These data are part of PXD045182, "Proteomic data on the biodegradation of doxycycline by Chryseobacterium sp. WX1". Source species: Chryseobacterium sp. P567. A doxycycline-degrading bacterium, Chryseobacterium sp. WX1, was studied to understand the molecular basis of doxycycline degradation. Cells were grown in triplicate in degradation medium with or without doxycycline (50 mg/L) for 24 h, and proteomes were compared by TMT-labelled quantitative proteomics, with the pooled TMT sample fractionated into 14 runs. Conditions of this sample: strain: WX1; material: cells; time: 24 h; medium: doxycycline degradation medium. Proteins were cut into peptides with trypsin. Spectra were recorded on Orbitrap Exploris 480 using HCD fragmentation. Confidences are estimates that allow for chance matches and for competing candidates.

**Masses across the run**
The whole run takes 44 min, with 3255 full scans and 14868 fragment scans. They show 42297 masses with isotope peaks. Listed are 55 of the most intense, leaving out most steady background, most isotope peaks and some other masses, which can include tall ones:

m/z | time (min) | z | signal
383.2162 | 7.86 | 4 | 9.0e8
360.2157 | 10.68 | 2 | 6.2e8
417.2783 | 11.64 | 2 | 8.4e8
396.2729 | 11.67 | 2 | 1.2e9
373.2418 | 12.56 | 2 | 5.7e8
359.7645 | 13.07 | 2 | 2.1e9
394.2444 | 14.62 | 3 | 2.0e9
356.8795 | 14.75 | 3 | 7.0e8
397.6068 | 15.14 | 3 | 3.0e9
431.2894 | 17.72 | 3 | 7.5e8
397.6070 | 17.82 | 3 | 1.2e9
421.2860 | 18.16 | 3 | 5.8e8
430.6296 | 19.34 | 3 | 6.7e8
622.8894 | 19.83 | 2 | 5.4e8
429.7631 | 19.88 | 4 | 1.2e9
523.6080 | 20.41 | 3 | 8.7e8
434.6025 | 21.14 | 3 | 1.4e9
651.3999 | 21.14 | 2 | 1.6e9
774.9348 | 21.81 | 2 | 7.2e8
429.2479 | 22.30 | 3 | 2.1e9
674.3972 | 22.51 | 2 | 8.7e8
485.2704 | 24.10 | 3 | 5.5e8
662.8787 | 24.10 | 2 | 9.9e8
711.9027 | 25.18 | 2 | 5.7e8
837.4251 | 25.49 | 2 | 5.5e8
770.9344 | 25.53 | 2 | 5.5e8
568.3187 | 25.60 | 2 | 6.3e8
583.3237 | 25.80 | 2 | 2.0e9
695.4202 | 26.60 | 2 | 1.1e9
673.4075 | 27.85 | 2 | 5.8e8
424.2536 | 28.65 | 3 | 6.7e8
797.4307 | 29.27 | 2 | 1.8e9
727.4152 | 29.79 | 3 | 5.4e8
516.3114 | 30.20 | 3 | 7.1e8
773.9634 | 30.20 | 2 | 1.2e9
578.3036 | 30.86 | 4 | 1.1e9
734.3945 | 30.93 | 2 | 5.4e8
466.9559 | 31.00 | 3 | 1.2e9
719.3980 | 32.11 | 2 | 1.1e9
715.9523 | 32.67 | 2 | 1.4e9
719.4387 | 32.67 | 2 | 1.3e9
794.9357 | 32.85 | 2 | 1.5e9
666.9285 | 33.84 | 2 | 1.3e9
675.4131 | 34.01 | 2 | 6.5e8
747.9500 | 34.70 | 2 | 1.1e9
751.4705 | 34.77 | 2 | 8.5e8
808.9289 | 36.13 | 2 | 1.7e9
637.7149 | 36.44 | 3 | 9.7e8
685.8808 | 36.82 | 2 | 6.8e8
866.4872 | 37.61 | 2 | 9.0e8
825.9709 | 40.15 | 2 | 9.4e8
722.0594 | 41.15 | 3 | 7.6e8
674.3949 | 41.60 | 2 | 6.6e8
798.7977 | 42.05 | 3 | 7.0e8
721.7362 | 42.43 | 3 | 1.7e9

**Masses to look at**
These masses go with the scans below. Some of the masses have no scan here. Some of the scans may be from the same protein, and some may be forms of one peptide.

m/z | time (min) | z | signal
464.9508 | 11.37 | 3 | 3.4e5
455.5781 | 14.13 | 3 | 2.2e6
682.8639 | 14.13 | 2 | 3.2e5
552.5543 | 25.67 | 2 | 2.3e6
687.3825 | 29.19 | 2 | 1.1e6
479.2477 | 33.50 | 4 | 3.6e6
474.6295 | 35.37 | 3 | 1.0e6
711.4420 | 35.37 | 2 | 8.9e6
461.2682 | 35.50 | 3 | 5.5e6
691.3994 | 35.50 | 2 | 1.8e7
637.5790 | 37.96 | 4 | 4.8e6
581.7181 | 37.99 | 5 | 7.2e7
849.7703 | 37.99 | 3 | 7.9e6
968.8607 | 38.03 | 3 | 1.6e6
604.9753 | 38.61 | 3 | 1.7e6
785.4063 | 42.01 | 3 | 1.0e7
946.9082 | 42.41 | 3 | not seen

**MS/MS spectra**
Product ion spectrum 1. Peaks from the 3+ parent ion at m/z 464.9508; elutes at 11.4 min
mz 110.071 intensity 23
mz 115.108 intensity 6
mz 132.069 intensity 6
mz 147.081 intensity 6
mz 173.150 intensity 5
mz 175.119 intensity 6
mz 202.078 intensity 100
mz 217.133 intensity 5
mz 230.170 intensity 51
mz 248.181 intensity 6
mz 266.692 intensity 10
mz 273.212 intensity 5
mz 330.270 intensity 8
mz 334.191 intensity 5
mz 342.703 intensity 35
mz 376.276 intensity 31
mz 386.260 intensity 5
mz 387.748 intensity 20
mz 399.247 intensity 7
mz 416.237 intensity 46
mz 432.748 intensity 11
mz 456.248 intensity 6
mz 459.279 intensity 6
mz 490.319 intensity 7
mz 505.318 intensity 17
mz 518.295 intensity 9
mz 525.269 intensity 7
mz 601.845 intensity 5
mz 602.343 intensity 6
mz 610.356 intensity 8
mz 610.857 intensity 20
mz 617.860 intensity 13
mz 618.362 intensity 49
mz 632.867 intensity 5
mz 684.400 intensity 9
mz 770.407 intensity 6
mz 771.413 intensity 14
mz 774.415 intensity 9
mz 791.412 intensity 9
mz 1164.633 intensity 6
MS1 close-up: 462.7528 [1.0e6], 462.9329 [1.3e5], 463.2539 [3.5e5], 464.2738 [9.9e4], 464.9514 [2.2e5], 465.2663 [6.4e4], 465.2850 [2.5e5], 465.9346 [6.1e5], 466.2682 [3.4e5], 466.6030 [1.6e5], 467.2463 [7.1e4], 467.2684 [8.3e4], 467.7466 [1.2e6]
Rank 1: no peptide assigned

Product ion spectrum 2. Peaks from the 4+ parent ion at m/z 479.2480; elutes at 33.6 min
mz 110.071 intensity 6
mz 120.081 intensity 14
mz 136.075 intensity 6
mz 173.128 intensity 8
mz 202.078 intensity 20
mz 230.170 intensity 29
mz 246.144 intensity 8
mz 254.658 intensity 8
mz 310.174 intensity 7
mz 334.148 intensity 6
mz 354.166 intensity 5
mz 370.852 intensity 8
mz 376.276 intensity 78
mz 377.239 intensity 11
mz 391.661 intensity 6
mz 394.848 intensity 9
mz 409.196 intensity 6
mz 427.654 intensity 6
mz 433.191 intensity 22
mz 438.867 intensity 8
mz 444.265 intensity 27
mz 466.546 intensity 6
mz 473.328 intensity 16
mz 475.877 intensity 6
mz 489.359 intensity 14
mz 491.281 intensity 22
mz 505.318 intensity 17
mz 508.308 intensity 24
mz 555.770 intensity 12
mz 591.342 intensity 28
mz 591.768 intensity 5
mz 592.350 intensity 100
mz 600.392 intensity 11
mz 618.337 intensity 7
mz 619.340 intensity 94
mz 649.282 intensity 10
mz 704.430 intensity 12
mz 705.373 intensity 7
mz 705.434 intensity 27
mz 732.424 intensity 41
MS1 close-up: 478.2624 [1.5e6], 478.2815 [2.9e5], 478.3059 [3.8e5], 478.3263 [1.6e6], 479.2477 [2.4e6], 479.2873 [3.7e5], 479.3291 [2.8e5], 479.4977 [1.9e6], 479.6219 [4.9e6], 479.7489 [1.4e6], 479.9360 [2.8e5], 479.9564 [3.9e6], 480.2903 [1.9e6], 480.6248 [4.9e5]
Rank 1: (+229.16)-VDFNVPQDDQLK(+229.16) plus a calcium ion in place of two protons (+37.947 Da), site not determined - 90%
Protein: Phosphoglycerate kinase (pgk, A0A411DS32, Chryseobacterium indologenes)
What each peak is:
| m/z | ion |
|---|---|
| 120.081 | immonium F |
| 230.170 | tag ion |
| 376.276 | y1 |
| 444.265 | b2 |
| 489.359 | y2 |
| 555.770 | y7(2+) |
| 600.392 | y3-NH3 |
| 705.373 | b4 |

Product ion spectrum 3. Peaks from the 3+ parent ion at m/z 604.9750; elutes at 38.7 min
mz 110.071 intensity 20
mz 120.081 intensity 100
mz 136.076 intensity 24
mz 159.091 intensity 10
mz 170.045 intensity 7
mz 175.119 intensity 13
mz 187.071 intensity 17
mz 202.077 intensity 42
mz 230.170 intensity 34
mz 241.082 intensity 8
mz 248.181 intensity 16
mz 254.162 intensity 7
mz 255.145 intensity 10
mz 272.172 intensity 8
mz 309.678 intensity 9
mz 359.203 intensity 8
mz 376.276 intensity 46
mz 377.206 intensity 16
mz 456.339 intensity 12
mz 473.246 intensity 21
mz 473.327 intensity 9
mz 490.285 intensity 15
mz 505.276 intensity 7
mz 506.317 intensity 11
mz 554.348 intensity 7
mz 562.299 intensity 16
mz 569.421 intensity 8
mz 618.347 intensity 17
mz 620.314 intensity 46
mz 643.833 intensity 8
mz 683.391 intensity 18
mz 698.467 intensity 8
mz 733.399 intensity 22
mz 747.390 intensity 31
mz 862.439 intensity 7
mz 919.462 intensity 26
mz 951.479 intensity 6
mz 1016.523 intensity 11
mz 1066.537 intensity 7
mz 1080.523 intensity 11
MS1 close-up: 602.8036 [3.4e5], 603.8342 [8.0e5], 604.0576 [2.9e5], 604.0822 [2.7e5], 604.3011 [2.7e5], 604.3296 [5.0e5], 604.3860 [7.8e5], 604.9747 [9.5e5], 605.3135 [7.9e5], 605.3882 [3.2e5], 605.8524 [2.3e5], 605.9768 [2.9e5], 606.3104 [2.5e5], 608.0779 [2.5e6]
Rank 1: (+229.16)-M(+15.99)LQEFGEIFNSPR - 99%
Protein: 3'-5' exonuclease (EG352_15405, A0AAD1DWM7, Chryseobacterium indologenes)
What each peak is:
| m/z | ion |
|---|---|
| 120.081 | immonium F |
| 175.119 | y1 |
| 187.071 | int. GE |
| 230.170 | tag ion |
| 254.162 | y2-H2O |
| 255.145 | y2-NH3 |
| 272.172 | y2 |
| 359.203 | y3 |
| 377.206 | b1 |
| 473.246 | y4 |
| 490.285 | b2 |
| 554.348 | b3-CH4SO |
| 618.347 | b3 |
| 620.314 | y5 |
| 683.391 | b4-CH4SO |
| 733.399 | y6 |
| 747.390 | b4 |
| 862.439 | y7 |
| 919.462 | y8 |
| 951.479 | b6 |
| 1016.523 | b7-CH4SO |
| 1066.537 | y9 |
| 1080.523 | b7 |

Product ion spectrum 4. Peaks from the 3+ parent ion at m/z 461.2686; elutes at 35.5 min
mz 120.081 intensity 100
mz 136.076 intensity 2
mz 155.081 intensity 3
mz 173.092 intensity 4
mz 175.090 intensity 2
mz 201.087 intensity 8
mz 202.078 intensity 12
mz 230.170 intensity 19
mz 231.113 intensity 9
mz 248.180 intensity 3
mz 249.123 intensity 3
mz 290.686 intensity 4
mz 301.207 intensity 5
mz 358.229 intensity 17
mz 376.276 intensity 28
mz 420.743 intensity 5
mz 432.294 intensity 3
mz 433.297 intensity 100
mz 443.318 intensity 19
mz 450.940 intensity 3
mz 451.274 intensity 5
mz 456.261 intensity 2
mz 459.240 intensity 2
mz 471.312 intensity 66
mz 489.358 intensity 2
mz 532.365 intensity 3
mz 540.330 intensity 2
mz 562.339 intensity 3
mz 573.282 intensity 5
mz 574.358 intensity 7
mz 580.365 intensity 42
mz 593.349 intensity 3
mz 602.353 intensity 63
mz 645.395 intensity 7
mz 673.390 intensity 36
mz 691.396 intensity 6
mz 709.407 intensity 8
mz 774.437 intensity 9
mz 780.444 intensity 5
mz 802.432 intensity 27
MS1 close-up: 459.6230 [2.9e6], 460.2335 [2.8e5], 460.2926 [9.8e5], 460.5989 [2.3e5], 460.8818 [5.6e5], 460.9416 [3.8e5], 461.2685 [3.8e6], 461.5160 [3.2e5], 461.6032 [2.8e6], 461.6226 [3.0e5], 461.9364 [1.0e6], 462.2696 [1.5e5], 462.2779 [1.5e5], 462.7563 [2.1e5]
Rank 1: (+229.16)-AGIMAEFGK(+229.16) - 99%
Protein: 3'-5' exonuclease (EG352_15405, A0AAD1DWM7, Chryseobacterium indologenes)
What each peak is:
| m/z | ion |
|---|---|
| 120.081 | immonium F |
| 173.092 | int. AE-CO |
| 201.087 | int. AE |
| 230.170 | tag ion |
| 290.686 | y3(2+) |
| 301.207 | b1 |
| 358.229 | b2 |
| 376.276 | y1 |
| 433.297 | y2 |
| 443.318 | a3 |
| 471.312 | b3 |
| 574.358 | a4 |
| 580.365 | y3 |
| 602.353 | b4 |
| 645.395 | a5 |
| 673.390 | b5 |
| 691.396 | y4-H2O |
| 709.407 | y4 |
| 774.437 | a6 |
| 780.444 | y5 |
| 802.432 | b6 |

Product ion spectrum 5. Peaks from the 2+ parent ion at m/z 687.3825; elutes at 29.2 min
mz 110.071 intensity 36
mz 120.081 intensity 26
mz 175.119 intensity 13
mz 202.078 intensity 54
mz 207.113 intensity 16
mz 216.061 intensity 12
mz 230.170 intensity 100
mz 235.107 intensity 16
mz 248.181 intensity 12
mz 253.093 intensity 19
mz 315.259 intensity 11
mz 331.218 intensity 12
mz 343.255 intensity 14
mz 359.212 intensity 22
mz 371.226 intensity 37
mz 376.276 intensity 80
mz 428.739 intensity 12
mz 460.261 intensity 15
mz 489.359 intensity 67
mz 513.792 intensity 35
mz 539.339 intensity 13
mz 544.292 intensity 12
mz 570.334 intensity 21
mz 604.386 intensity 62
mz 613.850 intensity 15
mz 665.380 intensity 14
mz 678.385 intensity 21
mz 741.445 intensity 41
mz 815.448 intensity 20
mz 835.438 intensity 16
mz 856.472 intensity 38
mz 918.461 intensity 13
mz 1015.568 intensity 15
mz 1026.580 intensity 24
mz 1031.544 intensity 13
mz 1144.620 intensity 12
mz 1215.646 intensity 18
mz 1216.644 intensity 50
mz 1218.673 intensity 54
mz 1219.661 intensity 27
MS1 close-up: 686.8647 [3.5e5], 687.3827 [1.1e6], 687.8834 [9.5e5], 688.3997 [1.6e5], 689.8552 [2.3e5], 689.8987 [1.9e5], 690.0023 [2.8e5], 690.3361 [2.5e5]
Rank 1: FSIGLDHDIK(+229.16) - 99%
Protein: Aminotransferase class I/II-fold pyridoxal phosphate-dependent enzyme (EU348_08380, A0A411DLP4, Chryseobacterium indologenes)
What each peak is:
| m/z | ion |
|---|---|
| 110.071 | immonium H |
| 120.081 | immonium F |
| 207.113 | a2 |
| 230.170 | tag ion |
| 235.107 | b2 |
| 253.093 | int. DH |
| 371.226 | int. SIGL |
| 376.276 | y1 |
| 428.739 | y5(2+) |
| 489.359 | y2 |
| 513.792 | y7(2+) |
| 570.334 | y8(2+) |
| 604.386 | y3 |
| 613.850 | y9(2+) |
| 678.385 | prec-H2O(2+) |
| 741.445 | y4 |
| 856.472 | y5 |
| 1026.580 | y7 |

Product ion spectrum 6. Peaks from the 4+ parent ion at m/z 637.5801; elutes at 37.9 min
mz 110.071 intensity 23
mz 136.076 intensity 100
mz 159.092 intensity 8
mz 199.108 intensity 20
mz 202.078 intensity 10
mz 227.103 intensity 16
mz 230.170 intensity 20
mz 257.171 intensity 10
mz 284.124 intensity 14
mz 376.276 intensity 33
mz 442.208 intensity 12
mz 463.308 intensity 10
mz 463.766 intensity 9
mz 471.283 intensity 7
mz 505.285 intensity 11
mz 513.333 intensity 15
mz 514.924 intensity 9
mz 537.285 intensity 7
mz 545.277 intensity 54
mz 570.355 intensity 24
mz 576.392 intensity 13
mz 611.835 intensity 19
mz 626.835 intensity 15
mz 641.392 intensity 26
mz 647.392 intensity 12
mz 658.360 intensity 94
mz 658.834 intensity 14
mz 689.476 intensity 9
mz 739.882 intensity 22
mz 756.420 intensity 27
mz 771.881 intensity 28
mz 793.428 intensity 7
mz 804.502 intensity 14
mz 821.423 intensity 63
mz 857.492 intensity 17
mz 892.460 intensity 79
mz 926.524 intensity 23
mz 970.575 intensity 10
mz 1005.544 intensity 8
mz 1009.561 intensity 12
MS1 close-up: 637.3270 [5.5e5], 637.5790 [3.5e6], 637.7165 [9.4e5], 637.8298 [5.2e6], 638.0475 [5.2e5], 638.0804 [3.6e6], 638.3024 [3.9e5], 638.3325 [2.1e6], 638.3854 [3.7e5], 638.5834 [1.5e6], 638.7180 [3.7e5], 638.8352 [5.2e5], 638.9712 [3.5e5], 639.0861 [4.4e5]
Rank 1: (+229.16)-EADIYAIPEGWM(+15.99)GLDAGHK(+229.16) - 99%
Protein: Phosphoglycerate kinase (pgk, A0A411DS32, Chryseobacterium indologenes)
What each peak is:
| m/z | ion |
|---|---|
| 110.071 | immonium H |
| 136.076 | immonium Y |
| 159.092 | immonium W |
| 199.108 | int. PE-CO |
| 227.103 | int. PE |
| 230.170 | tag ion |
| 257.171 | y2(2+) |
| 284.124 | int. PEG |
| 376.276 | y1 |
| 463.766 | y7(2+) |
| 505.285 | y8-CH4SO(2+) |
| 513.333 | y2 |
| 514.924 | y12(3+) |
| 537.285 | y8(2+) |
| 545.277 | b3 |
| 570.355 | y3 |
| 626.835 | y10-CH4SO(2+) |
| 641.392 | y4 |
| 658.360 | b4 |
| 658.834 | y10(2+) |
| 739.882 | y12-CH4SO(2+) |
| 756.420 | y5 |
| 771.881 | y12(2+) |
| 793.428 | a5 |
| 821.423 | b5 |
| 892.460 | b6 |
| 926.524 | y7 |
| 1005.544 | b7 |
| 1009.561 | y8-CH4SO |

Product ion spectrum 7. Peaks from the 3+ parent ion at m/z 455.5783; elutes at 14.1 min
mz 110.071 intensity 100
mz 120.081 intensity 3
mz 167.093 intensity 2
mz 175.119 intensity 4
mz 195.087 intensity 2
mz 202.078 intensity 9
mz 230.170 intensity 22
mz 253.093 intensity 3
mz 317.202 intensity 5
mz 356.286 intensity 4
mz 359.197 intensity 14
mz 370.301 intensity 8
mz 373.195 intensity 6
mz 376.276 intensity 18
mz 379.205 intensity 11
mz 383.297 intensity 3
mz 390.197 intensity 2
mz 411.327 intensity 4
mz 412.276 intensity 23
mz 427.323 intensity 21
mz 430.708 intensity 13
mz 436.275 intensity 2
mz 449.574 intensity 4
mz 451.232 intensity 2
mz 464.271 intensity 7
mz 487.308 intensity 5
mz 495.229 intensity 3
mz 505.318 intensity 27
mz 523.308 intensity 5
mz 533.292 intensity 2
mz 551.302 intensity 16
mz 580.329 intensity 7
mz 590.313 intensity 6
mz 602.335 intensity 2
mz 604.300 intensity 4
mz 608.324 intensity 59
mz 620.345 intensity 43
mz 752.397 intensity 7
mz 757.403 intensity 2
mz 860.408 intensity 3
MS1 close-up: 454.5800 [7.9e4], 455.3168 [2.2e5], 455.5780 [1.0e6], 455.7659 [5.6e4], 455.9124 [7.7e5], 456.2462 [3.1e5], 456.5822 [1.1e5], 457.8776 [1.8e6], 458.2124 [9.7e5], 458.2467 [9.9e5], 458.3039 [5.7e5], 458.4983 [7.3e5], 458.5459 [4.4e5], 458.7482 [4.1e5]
Rank 1: (+229.16)-SFSGHDEK(+229.16) - 99%
Protein: 3'-5' exonuclease (EG352_15405, A0AAD1DWM7, Chryseobacterium indologenes)
What each peak is:
| m/z | ion |
|---|---|
| 110.071 | immonium H |
| 120.081 | immonium F |
| 167.093 | int. GH-CO |
| 195.087 | int. GH |
| 230.170 | tag ion |
| 253.093 | int. HD |
| 317.202 | b1 |
| 373.195 | b5(2+) |
| 376.276 | y1 |
| 379.205 | y4(2+) |
| 430.708 | b6(2+) |
| 436.275 | a2 |
| 449.574 | prec-H2O(3+) |
| 451.232 | y6(2+) |
| 464.271 | b2 |
| 487.308 | y2-H2O |
| 495.229 | b7(2+) |
| 505.318 | y2 |
| 523.308 | a3 |
| 533.292 | b3-H2O |
| 551.302 | b3 |
| 580.329 | a4 |
| 590.313 | b4-H2O |
| 602.335 | y3-H2O |
| 608.324 | b4 |
| 620.345 | y3 |
| 757.403 | y4 |
| 860.408 | b6 |

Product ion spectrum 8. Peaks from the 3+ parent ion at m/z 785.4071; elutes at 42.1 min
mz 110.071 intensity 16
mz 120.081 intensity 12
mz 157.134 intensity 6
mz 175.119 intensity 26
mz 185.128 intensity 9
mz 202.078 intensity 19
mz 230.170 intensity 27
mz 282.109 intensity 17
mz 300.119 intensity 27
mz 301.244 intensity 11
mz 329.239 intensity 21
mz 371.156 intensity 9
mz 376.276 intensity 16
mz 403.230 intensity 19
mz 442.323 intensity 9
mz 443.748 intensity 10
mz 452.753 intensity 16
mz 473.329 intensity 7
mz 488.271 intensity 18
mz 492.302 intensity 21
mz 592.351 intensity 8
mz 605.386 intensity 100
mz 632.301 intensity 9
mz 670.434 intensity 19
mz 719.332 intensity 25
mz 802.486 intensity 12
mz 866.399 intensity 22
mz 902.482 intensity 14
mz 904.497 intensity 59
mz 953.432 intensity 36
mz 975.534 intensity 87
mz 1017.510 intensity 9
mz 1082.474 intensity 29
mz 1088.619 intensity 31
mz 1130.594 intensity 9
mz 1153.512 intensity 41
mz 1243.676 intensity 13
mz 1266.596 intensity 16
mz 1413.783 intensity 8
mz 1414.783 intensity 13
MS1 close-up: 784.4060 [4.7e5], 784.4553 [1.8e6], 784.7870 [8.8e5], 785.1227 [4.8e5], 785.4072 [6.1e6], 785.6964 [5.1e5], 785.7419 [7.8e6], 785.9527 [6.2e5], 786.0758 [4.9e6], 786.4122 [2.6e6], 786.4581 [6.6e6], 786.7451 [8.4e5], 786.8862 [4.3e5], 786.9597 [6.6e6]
Rank 1: (+229.16)-VYLPSDAIIAESFSNDVER - 99%
Protein: Phosphoglycerate kinase (pgk, A0A411DS32, Chryseobacterium indologenes)
What each peak is:
| m/z | ion |
|---|---|
| 120.081 | immonium F |
| 157.134 | int. AI-CO |
| 175.119 | y1 |
| 185.128 | int. AI |
| 230.170 | tag ion |
| 282.109 | int. PSD-H2O |
| 300.119 | int. PSD |
| 301.244 | a1 |
| 329.239 | b1 |
| 371.156 | int. PSDA |
| 403.230 | y3 |
| 492.302 | b2 |
| 605.386 | b3 |
| 632.301 | y5 |
| 719.332 | y6 |
| 866.399 | y7 |
| 904.497 | b6 |
| 953.432 | y8 |
| 975.534 | b7 |
| 1082.474 | y9 |
| 1088.619 | b8 |
| 1153.512 | y10 |
| 1266.596 | y11 |

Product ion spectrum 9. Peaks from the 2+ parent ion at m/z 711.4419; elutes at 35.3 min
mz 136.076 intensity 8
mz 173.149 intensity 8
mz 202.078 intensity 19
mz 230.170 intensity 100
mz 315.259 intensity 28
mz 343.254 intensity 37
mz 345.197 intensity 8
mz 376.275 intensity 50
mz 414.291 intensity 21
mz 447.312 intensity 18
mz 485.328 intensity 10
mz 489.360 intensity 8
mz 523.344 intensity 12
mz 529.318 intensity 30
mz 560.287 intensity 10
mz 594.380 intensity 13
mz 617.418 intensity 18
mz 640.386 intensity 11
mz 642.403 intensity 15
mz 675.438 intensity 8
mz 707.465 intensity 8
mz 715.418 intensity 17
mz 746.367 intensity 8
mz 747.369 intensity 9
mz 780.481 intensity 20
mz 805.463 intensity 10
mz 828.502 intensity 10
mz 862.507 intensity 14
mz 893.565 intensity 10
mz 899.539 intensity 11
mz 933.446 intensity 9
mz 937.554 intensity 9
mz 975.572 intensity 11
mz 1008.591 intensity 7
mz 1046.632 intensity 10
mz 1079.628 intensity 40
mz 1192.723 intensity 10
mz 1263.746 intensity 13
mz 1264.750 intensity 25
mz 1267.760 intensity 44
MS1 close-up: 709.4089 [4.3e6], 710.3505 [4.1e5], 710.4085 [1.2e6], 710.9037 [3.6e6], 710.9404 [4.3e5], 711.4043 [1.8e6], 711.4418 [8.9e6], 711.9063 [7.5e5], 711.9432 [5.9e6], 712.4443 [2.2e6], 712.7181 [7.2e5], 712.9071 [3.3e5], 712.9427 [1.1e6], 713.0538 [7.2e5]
Rank 1: (+229.16)-IGEIYGIAK(+229.16) - 90%
Protein: Adenylosuccinate synthetase (purA, A0A411DHZ1, Chryseobacterium indologenes)
What each peak is:
| m/z | ion |
|---|---|
| 136.076 | immonium Y |
| 230.170 | tag ion |
| 315.259 | a1 |
| 343.254 | b1 |
| 376.275 | y1 |
| 447.312 | y2 |
| 529.318 | b3 |
| 617.418 | y4 |
| 642.403 | b4 |
| 780.481 | y5 |
| 805.463 | b5 |
| 893.565 | y6 |
| 975.572 | b7 |
| 1079.628 | y8 |

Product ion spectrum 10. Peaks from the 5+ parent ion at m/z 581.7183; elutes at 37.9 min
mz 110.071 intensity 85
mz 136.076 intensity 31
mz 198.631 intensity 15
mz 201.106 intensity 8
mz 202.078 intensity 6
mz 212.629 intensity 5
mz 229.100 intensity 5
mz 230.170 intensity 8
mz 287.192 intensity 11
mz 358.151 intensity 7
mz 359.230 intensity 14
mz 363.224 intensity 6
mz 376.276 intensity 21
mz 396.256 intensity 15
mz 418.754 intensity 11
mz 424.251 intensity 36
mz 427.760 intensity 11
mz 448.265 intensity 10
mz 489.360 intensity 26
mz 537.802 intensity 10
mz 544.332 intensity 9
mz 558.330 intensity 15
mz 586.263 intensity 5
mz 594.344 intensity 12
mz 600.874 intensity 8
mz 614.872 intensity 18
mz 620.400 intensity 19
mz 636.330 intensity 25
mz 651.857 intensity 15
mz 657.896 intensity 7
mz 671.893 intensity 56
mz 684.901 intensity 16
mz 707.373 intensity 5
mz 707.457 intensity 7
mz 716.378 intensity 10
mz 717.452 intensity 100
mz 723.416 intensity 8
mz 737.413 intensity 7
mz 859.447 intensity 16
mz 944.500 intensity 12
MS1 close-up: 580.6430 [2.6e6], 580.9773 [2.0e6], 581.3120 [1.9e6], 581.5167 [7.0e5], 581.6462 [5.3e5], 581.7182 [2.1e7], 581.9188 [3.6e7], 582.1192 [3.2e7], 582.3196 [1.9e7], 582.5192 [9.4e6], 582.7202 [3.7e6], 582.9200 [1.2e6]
Rank 1: (+229.16)-GHPDLRPILNMEDLGYHPMLK(+229.16) - 99%
Protein: NADH-quinone oxidoreductase subunit C (nuoC, A0A1Z3W8V6, Chryseobacterium indologenes)
What each peak is:
| m/z | ion |
|---|---|
| 110.071 | immonium H |
| 136.076 | immonium Y |
| 201.106 | int. PM-CO |
| 212.629 | b2(2+) |
| 229.100 | int. PM |
| 230.170 | tag ion |
| 287.192 | b1 |
| 358.151 | int. GYH |
| 359.230 | y4(2+) |
| 376.276 | y1 |
| 396.256 | a2 |
| 424.251 | b2 |
| 427.760 | y5(2+) |
| 448.265 | b10(3+) |
| 489.360 | y2 |
| 537.802 | y7(2+) |
| 558.330 | b8(2+) |
| 594.344 | y8(2+) |
| 614.872 | b9(2+) |
| 620.400 | y3 |
| 636.330 | b4 |
| 651.857 | y9(2+) |
| 671.893 | b10(2+) |
| 707.373 | y10-H2O(2+) |
| 716.378 | y10(2+) |
| 717.452 | y4 |
| 737.413 | b11(2+) |
| 859.447 | b13(2+) |
| 944.500 | b15(2+) |

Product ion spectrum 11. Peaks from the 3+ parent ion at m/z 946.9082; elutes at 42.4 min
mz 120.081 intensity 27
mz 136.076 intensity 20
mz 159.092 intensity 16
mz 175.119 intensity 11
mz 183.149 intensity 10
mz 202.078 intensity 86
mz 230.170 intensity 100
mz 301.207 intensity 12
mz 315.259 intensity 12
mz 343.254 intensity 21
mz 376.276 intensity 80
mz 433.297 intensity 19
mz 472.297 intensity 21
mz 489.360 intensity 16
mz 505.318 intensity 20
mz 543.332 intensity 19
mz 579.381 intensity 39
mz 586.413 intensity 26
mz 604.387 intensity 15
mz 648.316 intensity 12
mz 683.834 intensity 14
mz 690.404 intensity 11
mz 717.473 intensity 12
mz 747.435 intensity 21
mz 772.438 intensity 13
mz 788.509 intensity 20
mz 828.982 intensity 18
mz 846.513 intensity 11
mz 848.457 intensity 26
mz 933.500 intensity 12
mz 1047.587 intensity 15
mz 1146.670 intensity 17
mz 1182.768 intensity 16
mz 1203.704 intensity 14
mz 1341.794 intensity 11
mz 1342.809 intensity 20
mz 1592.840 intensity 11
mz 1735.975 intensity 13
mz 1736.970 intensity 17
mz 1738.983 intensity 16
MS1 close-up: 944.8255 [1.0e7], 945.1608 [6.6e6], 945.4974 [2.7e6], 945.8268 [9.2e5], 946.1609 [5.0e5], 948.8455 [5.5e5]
Rank 1: (+229.16)-IGNSLVEEDK(+229.16)LPLALEILGK(+229.16) - 75%; or something unlisted - 25%
Protein: Phosphoglycerate kinase (pgk, A0A411DS32, Chryseobacterium indologenes), if the peptide is right
What each peak is:
| m/z | ion |
|---|---|
| 230.170 | tag ion |
| 315.259 | a1 |
| 343.254 | b1 |
| 376.276 | y1 |
| 433.297 | y2 |
| 772.438 | b10(2+) |
| 788.509 | y5 |
| 828.982 | b11(2+) |
| 1182.768 | y9 |
| 1203.704 | b18(2+) |
| 1736.970 | b12-NH3 |

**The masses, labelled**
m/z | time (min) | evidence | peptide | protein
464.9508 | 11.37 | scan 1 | unassigned | -
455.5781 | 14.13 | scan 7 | (+229.16)-SFSGHDEK(+229.16) | 3'-5' exonuclease (A0AAD1DWM7)
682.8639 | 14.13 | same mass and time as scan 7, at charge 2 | (+229.16)-SFSGHDEK(+229.16) | 3'-5' exonuclease (A0AAD1DWM7)
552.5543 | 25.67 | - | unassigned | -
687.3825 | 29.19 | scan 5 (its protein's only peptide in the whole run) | FSIGLDHDIK(+229.16) | Aminotransferase class I/II-fold pyridoxal phosphate-dependent enzyme (A0A411DLP4) (rests on one peptide)
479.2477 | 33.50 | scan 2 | (+229.16)-VDFNVPQDDQLK(+229.16) and a calcium ion in place of two protons (+37.947 Da), position not fixed by the fragments | pgk
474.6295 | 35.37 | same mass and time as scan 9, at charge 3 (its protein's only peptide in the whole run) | (+229.16)-IGEIYGIAK(+229.16) | purA (rests on one peptide)
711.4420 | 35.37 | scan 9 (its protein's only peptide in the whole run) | (+229.16)-IGEIYGIAK(+229.16) | purA (rests on one peptide)
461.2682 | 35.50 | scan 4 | (+229.16)-AGIMAEFGK(+229.16) | 3'-5' exonuclease (A0AAD1DWM7)
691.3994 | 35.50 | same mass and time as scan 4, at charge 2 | (+229.16)-AGIMAEFGK(+229.16) | 3'-5' exonuclease (A0AAD1DWM7)
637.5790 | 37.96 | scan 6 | (+229.16)-EADIYAIPEGWM(+15.99)GLDAGHK(+229.16) | pgk
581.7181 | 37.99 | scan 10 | (+229.16)-GHPDLRPILNMEDLGYHPMLK(+229.16) | nuoC
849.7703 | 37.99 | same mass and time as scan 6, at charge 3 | (+229.16)-EADIYAIPEGWM(+15.99)GLDAGHK(+229.16) | pgk
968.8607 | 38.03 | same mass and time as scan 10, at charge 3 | (+229.16)-GHPDLRPILNMEDLGYHPMLK(+229.16) | nuoC
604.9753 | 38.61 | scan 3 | (+229.16)-M(+15.99)LQEFGEIFNSPR | 3'-5' exonuclease (A0AAD1DWM7)
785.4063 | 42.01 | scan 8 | (+229.16)-VYLPSDAIIAESFSNDVER | pgk
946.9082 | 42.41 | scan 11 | (+229.16)-IGNSLVEEDK(+229.16)LPLALEILGK(+229.16) (uncertain) | pgk, if the peptide is right

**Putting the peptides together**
- Scans 2, 6 and 8: 3 peptides of Phosphoglycerate kinase (pgk, A0A411DS32, Chryseobacterium indologenes). These scans cover residues 18-29, 261-279 and 281-299 of its 396 residues. Scan 11 may belong here too.
- Scans 3, 4 and 7: 3 peptides of 3'-5' exonuclease (EG352_15405, A0AAD1DWM7, Chryseobacterium indologenes). These scans cover residues 56-64, 83-90 and 92-104 of its 233 residues.